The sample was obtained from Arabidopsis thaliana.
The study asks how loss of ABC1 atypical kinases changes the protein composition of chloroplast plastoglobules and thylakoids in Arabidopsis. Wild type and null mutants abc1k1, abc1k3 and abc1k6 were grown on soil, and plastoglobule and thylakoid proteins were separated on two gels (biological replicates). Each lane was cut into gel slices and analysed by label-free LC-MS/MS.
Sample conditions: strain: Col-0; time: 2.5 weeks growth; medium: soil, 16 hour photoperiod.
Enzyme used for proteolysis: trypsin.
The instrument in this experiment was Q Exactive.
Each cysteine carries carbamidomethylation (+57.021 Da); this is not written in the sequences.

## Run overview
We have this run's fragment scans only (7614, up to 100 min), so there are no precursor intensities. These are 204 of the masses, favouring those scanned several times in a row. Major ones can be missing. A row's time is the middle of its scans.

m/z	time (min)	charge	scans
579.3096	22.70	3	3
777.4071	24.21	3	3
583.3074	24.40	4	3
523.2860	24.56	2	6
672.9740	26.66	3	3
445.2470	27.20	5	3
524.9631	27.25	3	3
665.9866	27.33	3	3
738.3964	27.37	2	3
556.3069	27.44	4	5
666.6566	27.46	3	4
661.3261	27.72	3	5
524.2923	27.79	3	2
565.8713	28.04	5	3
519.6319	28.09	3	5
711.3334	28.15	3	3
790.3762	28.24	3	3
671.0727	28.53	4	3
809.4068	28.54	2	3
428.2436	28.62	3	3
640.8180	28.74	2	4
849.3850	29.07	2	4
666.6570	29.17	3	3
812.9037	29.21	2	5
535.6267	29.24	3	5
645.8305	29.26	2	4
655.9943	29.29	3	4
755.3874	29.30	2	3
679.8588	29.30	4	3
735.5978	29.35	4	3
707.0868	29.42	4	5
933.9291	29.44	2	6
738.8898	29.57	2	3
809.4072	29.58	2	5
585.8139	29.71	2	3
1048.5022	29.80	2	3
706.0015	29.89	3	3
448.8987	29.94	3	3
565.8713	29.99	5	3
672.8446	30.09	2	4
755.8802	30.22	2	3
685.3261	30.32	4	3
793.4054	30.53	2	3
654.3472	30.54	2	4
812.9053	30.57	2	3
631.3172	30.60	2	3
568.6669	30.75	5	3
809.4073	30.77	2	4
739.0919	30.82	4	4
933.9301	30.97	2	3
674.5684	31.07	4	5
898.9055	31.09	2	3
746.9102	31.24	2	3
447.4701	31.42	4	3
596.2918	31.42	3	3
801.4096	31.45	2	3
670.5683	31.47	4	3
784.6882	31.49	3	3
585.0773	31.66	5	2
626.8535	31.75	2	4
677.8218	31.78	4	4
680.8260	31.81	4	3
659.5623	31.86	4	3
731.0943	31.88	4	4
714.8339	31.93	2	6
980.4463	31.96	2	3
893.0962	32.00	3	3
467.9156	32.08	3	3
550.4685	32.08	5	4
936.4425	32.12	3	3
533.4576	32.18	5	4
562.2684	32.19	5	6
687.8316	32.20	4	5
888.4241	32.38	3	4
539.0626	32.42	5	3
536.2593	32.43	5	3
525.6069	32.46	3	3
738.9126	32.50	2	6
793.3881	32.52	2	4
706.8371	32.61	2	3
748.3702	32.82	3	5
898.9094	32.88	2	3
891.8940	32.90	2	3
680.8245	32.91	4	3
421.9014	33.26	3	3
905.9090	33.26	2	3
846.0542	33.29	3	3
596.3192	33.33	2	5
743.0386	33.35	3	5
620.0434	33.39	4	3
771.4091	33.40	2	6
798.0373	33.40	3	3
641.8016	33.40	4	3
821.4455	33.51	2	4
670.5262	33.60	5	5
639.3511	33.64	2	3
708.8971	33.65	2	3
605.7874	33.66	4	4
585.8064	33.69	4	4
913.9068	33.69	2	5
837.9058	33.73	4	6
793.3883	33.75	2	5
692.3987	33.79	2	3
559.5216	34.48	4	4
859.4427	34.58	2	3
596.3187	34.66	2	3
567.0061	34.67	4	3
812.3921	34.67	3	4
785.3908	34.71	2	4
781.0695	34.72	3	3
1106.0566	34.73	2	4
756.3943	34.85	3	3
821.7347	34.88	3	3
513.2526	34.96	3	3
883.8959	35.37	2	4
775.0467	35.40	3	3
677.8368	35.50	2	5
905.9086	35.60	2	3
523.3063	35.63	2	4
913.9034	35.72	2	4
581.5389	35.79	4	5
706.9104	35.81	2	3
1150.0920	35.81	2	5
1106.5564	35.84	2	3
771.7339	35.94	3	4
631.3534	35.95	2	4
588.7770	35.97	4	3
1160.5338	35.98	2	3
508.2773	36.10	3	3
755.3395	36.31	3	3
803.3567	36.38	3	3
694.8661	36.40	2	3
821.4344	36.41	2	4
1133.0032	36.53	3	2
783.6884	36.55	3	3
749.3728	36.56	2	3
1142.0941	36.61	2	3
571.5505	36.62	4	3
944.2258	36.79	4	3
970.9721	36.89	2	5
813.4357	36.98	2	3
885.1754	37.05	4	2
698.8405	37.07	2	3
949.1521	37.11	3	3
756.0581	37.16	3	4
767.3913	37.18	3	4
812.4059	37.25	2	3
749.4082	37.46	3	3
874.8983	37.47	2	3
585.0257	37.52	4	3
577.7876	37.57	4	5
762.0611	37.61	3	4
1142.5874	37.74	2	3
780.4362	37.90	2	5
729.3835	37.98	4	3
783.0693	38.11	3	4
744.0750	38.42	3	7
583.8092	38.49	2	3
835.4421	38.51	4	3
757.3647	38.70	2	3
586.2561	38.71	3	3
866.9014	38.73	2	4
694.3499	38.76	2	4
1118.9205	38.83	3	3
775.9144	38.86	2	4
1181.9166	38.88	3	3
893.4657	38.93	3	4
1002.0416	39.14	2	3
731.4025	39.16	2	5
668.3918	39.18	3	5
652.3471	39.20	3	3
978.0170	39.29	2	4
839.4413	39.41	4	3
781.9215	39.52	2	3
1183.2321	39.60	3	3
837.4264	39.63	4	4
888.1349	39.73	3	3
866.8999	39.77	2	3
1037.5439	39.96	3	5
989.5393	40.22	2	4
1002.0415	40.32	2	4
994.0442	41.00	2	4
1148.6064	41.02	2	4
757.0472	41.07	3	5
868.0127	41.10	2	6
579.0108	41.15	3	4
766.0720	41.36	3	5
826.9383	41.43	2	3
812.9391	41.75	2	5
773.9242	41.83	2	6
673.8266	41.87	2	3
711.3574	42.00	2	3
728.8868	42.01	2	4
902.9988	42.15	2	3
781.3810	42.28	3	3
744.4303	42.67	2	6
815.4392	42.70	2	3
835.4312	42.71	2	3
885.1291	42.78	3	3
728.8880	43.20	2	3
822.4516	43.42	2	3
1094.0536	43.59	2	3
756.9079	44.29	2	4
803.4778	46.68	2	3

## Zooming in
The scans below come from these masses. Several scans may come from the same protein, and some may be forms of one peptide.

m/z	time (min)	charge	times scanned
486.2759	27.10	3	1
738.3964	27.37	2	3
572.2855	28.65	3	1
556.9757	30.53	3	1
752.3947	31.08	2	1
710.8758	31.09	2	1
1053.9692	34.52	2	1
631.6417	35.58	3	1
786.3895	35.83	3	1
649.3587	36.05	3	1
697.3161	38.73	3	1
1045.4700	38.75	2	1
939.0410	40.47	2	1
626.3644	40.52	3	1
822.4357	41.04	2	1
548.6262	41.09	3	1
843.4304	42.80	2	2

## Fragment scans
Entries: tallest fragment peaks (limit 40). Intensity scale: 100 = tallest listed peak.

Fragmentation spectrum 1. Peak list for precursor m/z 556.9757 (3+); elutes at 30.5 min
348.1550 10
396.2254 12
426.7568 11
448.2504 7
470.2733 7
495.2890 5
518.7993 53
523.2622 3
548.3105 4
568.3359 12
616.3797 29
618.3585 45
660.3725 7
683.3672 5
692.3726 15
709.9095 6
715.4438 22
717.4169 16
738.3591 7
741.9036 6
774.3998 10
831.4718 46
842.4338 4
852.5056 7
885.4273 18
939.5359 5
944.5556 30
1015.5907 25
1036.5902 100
Possible sequences:
- SVVM[+15.9949]TVPSHVASGLLR, probability 99%
Source protein: Protoporphyrinogen oxidase 1, chloroplastic (PPOX1, P55826)
Interpreted peaks:
348.1550 10 ?
396.2254 12 ?
426.7568 11 y8++
448.2504 7 ?
470.2733 7 y9++
495.2890 5 ?
518.7993 53 y10++
523.2622 3 ?
548.3105 4 ?
568.3359 12 y11++
616.3797 29 y6
618.3585 45 ?
660.3725 7 y13-CH4SO++
683.3672 5 y13-H2O++
692.3726 15 y13++
709.9095 6 y14-CH4SO++
715.4438 22 y7
717.4169 16 ?
738.3591 7 ?
741.9036 6 y14++
774.3998 10 ?
831.4718 46 ?
842.4338 4 ?
852.5056 7 y8
885.4273 18 ?
939.5359 5 y9
944.5556 30 ?
1015.5907 25 ?
1036.5902 100 y10

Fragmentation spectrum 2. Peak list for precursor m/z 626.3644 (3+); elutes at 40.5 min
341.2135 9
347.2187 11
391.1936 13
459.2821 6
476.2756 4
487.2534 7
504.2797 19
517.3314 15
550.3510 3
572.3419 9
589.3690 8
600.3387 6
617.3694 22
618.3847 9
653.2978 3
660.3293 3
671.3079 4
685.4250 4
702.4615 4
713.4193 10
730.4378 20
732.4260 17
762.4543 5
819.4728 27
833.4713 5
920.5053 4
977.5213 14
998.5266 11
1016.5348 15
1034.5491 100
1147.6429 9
Possible sequences:
- ILLLNYIGGSTNTGILSK, probability 90%
Source protein: Protoporphyrinogen oxidase 1, chloroplastic (PPOX1, P55826)
Interpreted peaks:
341.2135 9 ?
347.2187 11 ?
391.1936 13 ?
459.2821 6 ?
476.2756 4 ?
487.2534 7 ?
504.2797 19 internal LLNY
517.3314 15 y5
550.3510 3 b5-NH3
572.3419 9 ?
589.3690 8 ?
600.3387 6 ?
617.3694 22 ?
618.3847 9 y6
653.2978 3 ?
660.3293 3 ?
671.3079 4 ?
685.4250 4 ?
702.4615 4 ?
713.4193 10 b6-NH3
730.4378 20 b6
732.4260 17 y7
762.4543 5 ?
819.4728 27 ?
833.4713 5 y8
920.5053 4 y9
977.5213 14 y10
998.5266 11 ?
1016.5348 15 y11-H2O
1034.5491 100 y11
1147.6429 9 y12

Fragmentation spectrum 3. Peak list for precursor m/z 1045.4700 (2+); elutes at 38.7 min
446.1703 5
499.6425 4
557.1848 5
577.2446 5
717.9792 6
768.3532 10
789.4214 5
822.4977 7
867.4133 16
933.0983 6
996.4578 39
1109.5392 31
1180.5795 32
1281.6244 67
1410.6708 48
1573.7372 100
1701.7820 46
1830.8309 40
Possible sequences:
- CVEGAYETAIEVNNFMSR, probability 99%
Source protein: Protoporphyrinogen oxidase 1, chloroplastic (PPOX1, P55826)
Interpreted peaks:
446.1703 5 b4
499.6425 4 ?
557.1848 5 ?
577.2446 5 ?
717.9792 6 ?
768.3532 10 y6
789.4214 5 ?
822.4977 7 ?
867.4133 16 y7
933.0983 6 ?
996.4578 39 y8
1109.5392 31 y9
1180.5795 32 y10
1281.6244 67 y11
1410.6708 48 y12
1573.7372 100 y13
1701.7820 46 y15
1830.8309 40 y16

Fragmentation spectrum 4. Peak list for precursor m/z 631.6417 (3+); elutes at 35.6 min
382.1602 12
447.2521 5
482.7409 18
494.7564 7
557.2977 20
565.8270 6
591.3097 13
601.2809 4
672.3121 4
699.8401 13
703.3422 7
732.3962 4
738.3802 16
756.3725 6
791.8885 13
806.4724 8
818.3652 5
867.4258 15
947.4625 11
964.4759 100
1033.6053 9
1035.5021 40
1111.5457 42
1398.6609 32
Possible sequences:
- FYAISAEFPEFSNKDK, probability 99%
Source protein: Calreticulin-1 (CRT1, O04151) (or a close relative)
Interpreted peaks:
382.1602 12 ?
447.2521 5 ?
482.7409 18 y8++
494.7564 7 ?
557.2977 20 ?
565.8270 6 ?
591.3097 13 y5
601.2809 4 ?
672.3121 4 ?
699.8401 13 y12++
703.3422 7 internal PEFSNK
732.3962 4 ?
738.3802 16 y6
756.3725 6 y13++
791.8885 13 y14++
806.4724 8 ?
818.3652 5 ?
867.4258 15 y7
947.4625 11 y8-NH3
964.4759 100 y8
1033.6053 9 ?
1035.5021 40 ?
1111.5457 42 y9
1398.6609 32 y12

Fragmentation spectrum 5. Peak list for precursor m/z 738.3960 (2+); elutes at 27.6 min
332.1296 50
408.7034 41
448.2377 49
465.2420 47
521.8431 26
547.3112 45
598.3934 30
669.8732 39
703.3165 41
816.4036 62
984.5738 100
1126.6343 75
Possible sequences:
- HPDAAPNLIVTEAK, probability 99%
Source protein: Protoporphyrinogen oxidase 1, chloroplastic (PPOX1, P55826)
Interpreted peaks:
332.1296 50 b3-H2O
408.7034 41 b8++
448.2377 49 y4
465.2420 47 b9++
521.8431 26 ?
547.3112 45 y5
598.3934 30 ?
669.8732 39 y13++
703.3165 41 b7
816.4036 62 b8
984.5738 100 y9
1126.6343 75 y11

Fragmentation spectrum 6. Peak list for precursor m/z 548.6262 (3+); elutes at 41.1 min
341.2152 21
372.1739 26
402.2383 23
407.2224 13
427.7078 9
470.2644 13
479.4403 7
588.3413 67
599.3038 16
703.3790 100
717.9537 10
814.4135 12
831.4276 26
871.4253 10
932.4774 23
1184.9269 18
Possible sequences:
- NLIEEITQDSVNLR, probability 99%
Source protein: Esterase/lipase/thioesterase family protein (ELT4, Q9FLL7)
Interpreted peaks:
341.2152 21 b3
372.1739 26 internal IEE
402.2383 23 y3
407.2224 13 y7-H2O++
427.7078 9 ?
470.2644 13 b4
479.4403 7 ?
588.3413 67 y5
599.3038 16 b5
703.3790 100 y6
717.9537 10 ?
814.4135 12 y7-NH3
831.4276 26 y7
871.4253 10 ?
932.4774 23 y8
1184.9269 18 ?

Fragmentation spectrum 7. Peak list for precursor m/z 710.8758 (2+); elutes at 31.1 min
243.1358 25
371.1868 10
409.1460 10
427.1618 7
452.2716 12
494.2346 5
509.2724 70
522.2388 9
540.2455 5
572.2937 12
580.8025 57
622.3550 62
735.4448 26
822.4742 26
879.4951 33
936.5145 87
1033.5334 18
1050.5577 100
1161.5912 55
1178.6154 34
Possible sequences:
- LEQNGGSIIGGTFK, probability 99%
Source protein: Protoporphyrinogen oxidase 1, chloroplastic (PPOX1, P55826)
Interpreted peaks:
243.1358 25 b2
371.1868 10 ?
409.1460 10 ?
427.1618 7 ?
452.2716 12 ?
494.2346 5 ?
509.2724 70 y5
522.2388 9 ?
540.2455 5 ?
572.2937 12 ?
580.8025 57 y12-H2O++
622.3550 62 y6
735.4448 26 y7
822.4742 26 y8
879.4951 33 y9
936.5145 87 y10
1033.5334 18 y11-NH3
1050.5577 100 y11
1161.5912 55 y12-NH3
1178.6154 34 y12

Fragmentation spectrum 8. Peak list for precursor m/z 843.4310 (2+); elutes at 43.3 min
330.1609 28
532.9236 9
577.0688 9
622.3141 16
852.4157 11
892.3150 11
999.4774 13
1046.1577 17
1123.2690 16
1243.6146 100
Possible sequences:
- LTDLPFFDLM[+31.9898]SIGGK, probability 35%
Source protein: Protoporphyrinogen oxidase 1, chloroplastic (PPOX1, P55826), if the peptide is right
Interpreted peaks:
330.1609 28 b3
532.9236 9 ?
577.0688 9 ?
622.3141 16 y11++
852.4157 11 y8
892.3150 11 ?
999.4774 13 y9
1046.1577 17 ?
1123.2690 16 ?
1243.6146 100 y11

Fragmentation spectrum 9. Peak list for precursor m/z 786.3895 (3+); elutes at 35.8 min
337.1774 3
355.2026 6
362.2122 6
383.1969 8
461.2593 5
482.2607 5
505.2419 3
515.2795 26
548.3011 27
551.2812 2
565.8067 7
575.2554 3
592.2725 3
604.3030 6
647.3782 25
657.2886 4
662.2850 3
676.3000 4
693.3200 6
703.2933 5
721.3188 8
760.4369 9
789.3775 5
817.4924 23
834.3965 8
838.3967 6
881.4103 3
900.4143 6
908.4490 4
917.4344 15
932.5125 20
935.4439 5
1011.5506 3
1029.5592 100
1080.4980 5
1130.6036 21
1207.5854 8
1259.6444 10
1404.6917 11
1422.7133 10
Possible sequences:
- LESGGYNLTYETPDGLVSVQSK, probability 90%
Source protein: Protoporphyrinogen oxidase 1, chloroplastic (PPOX1, P55826)
Interpreted peaks:
337.1774 3 ?
355.2026 6 ?
362.2122 6 ?
383.1969 8 ?
461.2593 5 ?
482.2607 5 internal PDGLV
505.2419 3 ?
515.2795 26 y10++
548.3011 27 y5
551.2812 2 ?
565.8067 7 y11++
575.2554 3 ?
592.2725 3 ?
604.3030 6 ?
647.3782 25 y6
657.2886 4 ?
662.2850 3 ?
676.3000 4 ?
693.3200 6 a7
703.2933 5 b7-H2O
721.3188 8 b7
760.4369 9 ?
789.3775 5 ?
817.4924 23 y8
834.3965 8 b8
838.3967 6 ?
881.4103 3 ?
900.4143 6 ?
908.4490 4 ?
917.4344 15 b9-H2O
932.5125 20 y9
935.4439 5 b9
1011.5506 3 y10-H2O
1029.5592 100 y10
1080.4980 5 b10-H2O
1130.6036 21 y11
1207.5854 8 ?
1259.6444 10 y12
1404.6917 11 y13-H2O
1422.7133 10 y13

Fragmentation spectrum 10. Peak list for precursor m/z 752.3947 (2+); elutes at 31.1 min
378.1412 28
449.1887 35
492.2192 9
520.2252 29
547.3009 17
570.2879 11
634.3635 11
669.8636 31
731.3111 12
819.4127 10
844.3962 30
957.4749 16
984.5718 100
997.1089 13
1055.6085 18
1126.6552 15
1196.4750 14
Compared with scan 5, this peptide measures about 28.00 Da heavier. Shared peaks include scan 5's y5, y9, y11 and y13++. Shifted by that mass: scan 5's b7 to 731.3111, b8 to 844.3962.
Possible sequences:
- [+27.9949]-HPDAAPNLIVTEAK, probability 90%
Source protein: Protoporphyrinogen oxidase 1, chloroplastic (PPOX1, P55826)
Interpreted peaks:
378.1412 28 b3
449.1887 35 ?
492.2192 9 a5
520.2252 29 b5
547.3009 17 y5
570.2879 11 b11-H2O++
634.3635 11 ?
669.8636 31 y13++
731.3111 12 b7
819.4127 10 ?
844.3962 30 b8
957.4749 16 b9
984.5718 100 y9
997.1089 13 ?
1055.6085 18 y10
1126.6552 15 y11
1196.4750 14 ?

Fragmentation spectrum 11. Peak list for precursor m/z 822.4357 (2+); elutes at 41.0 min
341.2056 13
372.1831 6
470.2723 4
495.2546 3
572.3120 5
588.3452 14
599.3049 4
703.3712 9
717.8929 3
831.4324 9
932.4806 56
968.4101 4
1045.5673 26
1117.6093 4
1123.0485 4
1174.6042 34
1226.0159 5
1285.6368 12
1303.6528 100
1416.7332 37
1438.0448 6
Same neutral mass as scan 6, at another charge and at about the same time. Recurring here: that scan's b5, y5, y6, y7 and y8.
Possible sequences:
- NLIEEITQDSVNLR, probability 99%
Source protein: Esterase/lipase/thioesterase family protein (ELT4, Q9FLL7)
Interpreted peaks:
341.2056 13 ?
372.1831 6 ?
470.2723 4 ?
495.2546 3 ?
572.3120 5 ?
588.3452 14 y5
599.3049 4 b5
703.3712 9 y6
717.8929 3 ?
831.4324 9 y7
932.4806 56 y8
968.4101 4 ?
1045.5673 26 y9
1117.6093 4 ?
1123.0485 4 ?
1174.6042 34 y10
1226.0159 5 ?
1285.6368 12 y11-H2O
1303.6528 100 y11
1416.7332 37 y12
1438.0448 6 ?

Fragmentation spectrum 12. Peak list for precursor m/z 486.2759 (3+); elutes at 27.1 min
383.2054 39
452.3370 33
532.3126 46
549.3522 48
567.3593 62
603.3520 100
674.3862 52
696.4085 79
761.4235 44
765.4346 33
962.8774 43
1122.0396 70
Possible sequences:
- LRPLSESAANALSK, probability 90%
Source protein: Protoporphyrinogen oxidase 1, chloroplastic (PPOX1, P55826)
Interpreted peaks:
383.2054 39 ?
452.3370 33 ?
532.3126 46 y5
549.3522 48 b5-H2O
567.3593 62 b5
603.3520 100 y6
674.3862 52 y7
696.4085 79 b6
761.4235 44 y8
765.4346 33 b7-H2O
962.8774 43 ?
1122.0396 70 ?

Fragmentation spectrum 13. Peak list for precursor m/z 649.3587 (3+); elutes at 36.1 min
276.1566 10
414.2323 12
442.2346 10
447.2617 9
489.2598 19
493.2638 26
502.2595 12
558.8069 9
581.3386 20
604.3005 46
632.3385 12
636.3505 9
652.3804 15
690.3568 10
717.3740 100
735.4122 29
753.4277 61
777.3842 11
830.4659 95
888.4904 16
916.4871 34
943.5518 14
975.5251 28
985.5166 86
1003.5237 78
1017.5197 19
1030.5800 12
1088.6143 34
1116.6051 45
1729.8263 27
Possible sequences:
- VLRPDATYSILIDNVEK, probability 99%
Source protein: Calreticulin-1 (CRT1, O04151)
Interpreted peaks:
276.1566 10 y2
414.2323 12 ?
442.2346 10 ?
447.2617 9 ?
489.2598 19 y4
493.2638 26 b9-H2O++
502.2595 12 b9++
558.8069 9 b10++
581.3386 20 b5
604.3005 46 y5
632.3385 12 ?
636.3505 9 ?
652.3804 15 b6
690.3568 10 ?
717.3740 100 y6
735.4122 29 b7-H2O
753.4277 61 b7
777.3842 11 ?
830.4659 95 y7
888.4904 16 a8
916.4871 34 b8
943.5518 14 y8
975.5251 28 a9
985.5166 86 b9-H2O
1003.5237 78 b9
1017.5197 19 ?
1030.5800 12 y9
1088.6143 34 a10
1116.6051 45 b10
1729.8263 27 ?

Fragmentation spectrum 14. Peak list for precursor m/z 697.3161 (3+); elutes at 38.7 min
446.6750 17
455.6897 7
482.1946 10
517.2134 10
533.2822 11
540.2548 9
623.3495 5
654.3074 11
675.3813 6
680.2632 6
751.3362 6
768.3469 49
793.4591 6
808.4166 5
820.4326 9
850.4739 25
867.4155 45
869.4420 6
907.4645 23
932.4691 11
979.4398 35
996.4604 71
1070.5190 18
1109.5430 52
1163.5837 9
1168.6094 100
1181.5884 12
Same neutral mass as scan 3, in a different charge state and at about the same time. Shared peaks include scan 3's y6, y7, y8 and y9.
Possible sequences:
- CVEGAYETAIEVNNFMSR, probability 90%
Source protein: Protoporphyrinogen oxidase 1, chloroplastic (PPOX1, P55826)
Interpreted peaks:
446.6750 17 ?
455.6897 7 ?
482.1946 10 ?
517.2134 10 b5
533.2822 11 ?
540.2548 9 y4
623.3495 5 ?
654.3074 11 y5
675.3813 6 ?
680.2632 6 b6
751.3362 6 ?
768.3469 49 y6
793.4591 6 ?
808.4166 5 ?
820.4326 9 ?
850.4739 25 ?
867.4155 45 y7
869.4420 6 ?
907.4645 23 ?
932.4691 11 ?
979.4398 35 y8-NH3
996.4604 71 y8
1070.5190 18 ?
1109.5430 52 y9
1163.5837 9 ?
1168.6094 100 ?
1181.5884 12 ?

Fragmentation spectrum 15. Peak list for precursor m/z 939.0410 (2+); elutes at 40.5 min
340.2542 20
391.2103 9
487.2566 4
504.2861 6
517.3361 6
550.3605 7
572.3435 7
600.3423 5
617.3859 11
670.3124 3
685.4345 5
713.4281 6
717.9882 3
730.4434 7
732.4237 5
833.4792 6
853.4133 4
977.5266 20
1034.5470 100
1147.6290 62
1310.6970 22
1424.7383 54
Same neutral mass as scan 2, at another charge and at about the same time. Shared peaks include that scan's b6, y5, y7, y8, y10, y11 and y12.
Possible sequences:
- ILLLNYIGGSTNTGILSK, probability 99%
Source protein: Protoporphyrinogen oxidase 1, chloroplastic (PPOX1, P55826)
Interpreted peaks:
340.2542 20 b3
391.2103 9 ?
487.2566 4 ?
504.2861 6 ?
517.3361 6 y5
550.3605 7 b5-NH3
572.3435 7 ?
600.3423 5 ?
617.3859 11 ?
670.3124 3 ?
685.4345 5 ?
713.4281 6 b6-NH3
717.9882 3 ?
730.4434 7 b6
732.4237 5 y7
833.4792 6 y8
853.4133 4 ?
977.5266 20 y10
1034.5470 100 y11
1147.6290 62 y12
1310.6970 22 y13
1424.7383 54 y14

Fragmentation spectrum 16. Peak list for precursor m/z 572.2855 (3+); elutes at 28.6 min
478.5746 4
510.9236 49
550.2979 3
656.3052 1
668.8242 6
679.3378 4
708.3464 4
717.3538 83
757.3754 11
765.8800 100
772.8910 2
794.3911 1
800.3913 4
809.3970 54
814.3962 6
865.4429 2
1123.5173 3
Possible sequences:
- PSPPGREESVEEFVR, probability 99%
Source protein: Protoporphyrinogen oxidase 1, chloroplastic (PPOX1, P55826)
Interpreted peaks:
478.5746 4 y12+++
510.9236 49 y13+++
550.2979 3 y4
656.3052 1 ?
668.8242 6 y11++
679.3378 4 y5
708.3464 4 y12-H2O++
717.3538 83 y12++
757.3754 11 y13-NH3++
765.8800 100 y13++
772.8910 2 ?
794.3911 1 ?
800.3913 4 y14-H2O++
809.3970 54 y14++
814.3962 6 ?
865.4429 2 y7
1123.5173 3 y9

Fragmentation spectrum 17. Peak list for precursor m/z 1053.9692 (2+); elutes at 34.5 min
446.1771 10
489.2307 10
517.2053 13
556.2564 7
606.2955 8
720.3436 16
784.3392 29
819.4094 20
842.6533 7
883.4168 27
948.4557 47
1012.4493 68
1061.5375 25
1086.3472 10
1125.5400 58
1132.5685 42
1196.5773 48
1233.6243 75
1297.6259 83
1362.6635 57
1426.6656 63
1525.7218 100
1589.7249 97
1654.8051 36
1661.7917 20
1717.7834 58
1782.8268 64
Possible sequences:
- CVEGAYETAIEVNNFM[+15.9949]SR at M+1, probability 99%
Source protein: Protoporphyrinogen oxidase 1, chloroplastic (PPOX1, P55826)
Interpreted peaks:
446.1771 10 b4
489.2307 10 ?
517.2053 13 b5
556.2564 7 y4
606.2955 8 ?
720.3436 16 y6-CH4SO
784.3392 29 y6
819.4094 20 y7-CH4SO
842.6533 7 ?
883.4168 27 y7
948.4557 47 y8-CH4SO
1012.4493 68 y8
1061.5375 25 y9-CH4SO
1086.3472 10 ?
1125.5400 58 y9
1132.5685 42 ?
1196.5773 48 y10
1233.6243 75 y11-CH4SO
1297.6259 83 y11
1362.6635 57 y12-CH4SO
1426.6656 63 y12
1525.7218 100 y13-CH4SO
1589.7249 97 y13
1654.8051 36 ?
1661.7917 20 ?
1717.7834 58 y15
1782.8268 64 y16-CH4SO

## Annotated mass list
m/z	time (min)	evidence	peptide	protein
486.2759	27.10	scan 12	LRPLSESAANALSK	PPOX1
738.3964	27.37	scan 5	HPDAAPNLIVTEAK	PPOX1
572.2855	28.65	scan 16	PSPPGREESVEEFVR	PPOX1
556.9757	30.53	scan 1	SVVM[+15.9949]TVPSHVASGLLR	PPOX1
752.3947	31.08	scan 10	[+27.9949]-HPDAAPNLIVTEAK	PPOX1
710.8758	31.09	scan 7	LEQNGGSIIGGTFK	PPOX1
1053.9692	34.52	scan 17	CVEGAYETAIEVNNFM[+15.9949]SR at M+1	PPOX1
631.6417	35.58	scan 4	FYAISAEFPEFSNKDK	CRT1 (or a close relative)
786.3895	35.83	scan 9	LESGGYNLTYETPDGLVSVQSK	PPOX1
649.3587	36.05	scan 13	VLRPDATYSILIDNVEK	CRT1
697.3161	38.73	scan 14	CVEGAYETAIEVNNFMSR	PPOX1
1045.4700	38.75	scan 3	CVEGAYETAIEVNNFMSR	PPOX1
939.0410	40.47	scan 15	ILLLNYIGGSTNTGILSK	PPOX1
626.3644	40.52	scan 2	ILLLNYIGGSTNTGILSK	PPOX1
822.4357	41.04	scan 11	NLIEEITQDSVNLR	ELT4
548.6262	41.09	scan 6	NLIEEITQDSVNLR	ELT4
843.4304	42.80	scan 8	LTDLPFFDLM[+31.9898]SIGGK (only a guess)	PPOX1, if the peptide is right

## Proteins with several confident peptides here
- Scans 1, 2, 3, 5, 7, 9, 10, 12, 14, 15, 16 and 17: 8 peptides of Protoporphyrinogen oxidase 1, chloroplastic (PPOX1, P55826). These scans cover residues 79-92, 185-199, 238-251, 310-359, 421-438 and 516-533 of its 537 residues. Scan 8 may belong here too.
- Scans 4 and 13: 2 peptides of Calreticulin-1 (CRT1, O04151). These scans cover residues 77-92 and 178-194 of its 425 residues. 1 of the peptides could also come from a close relative.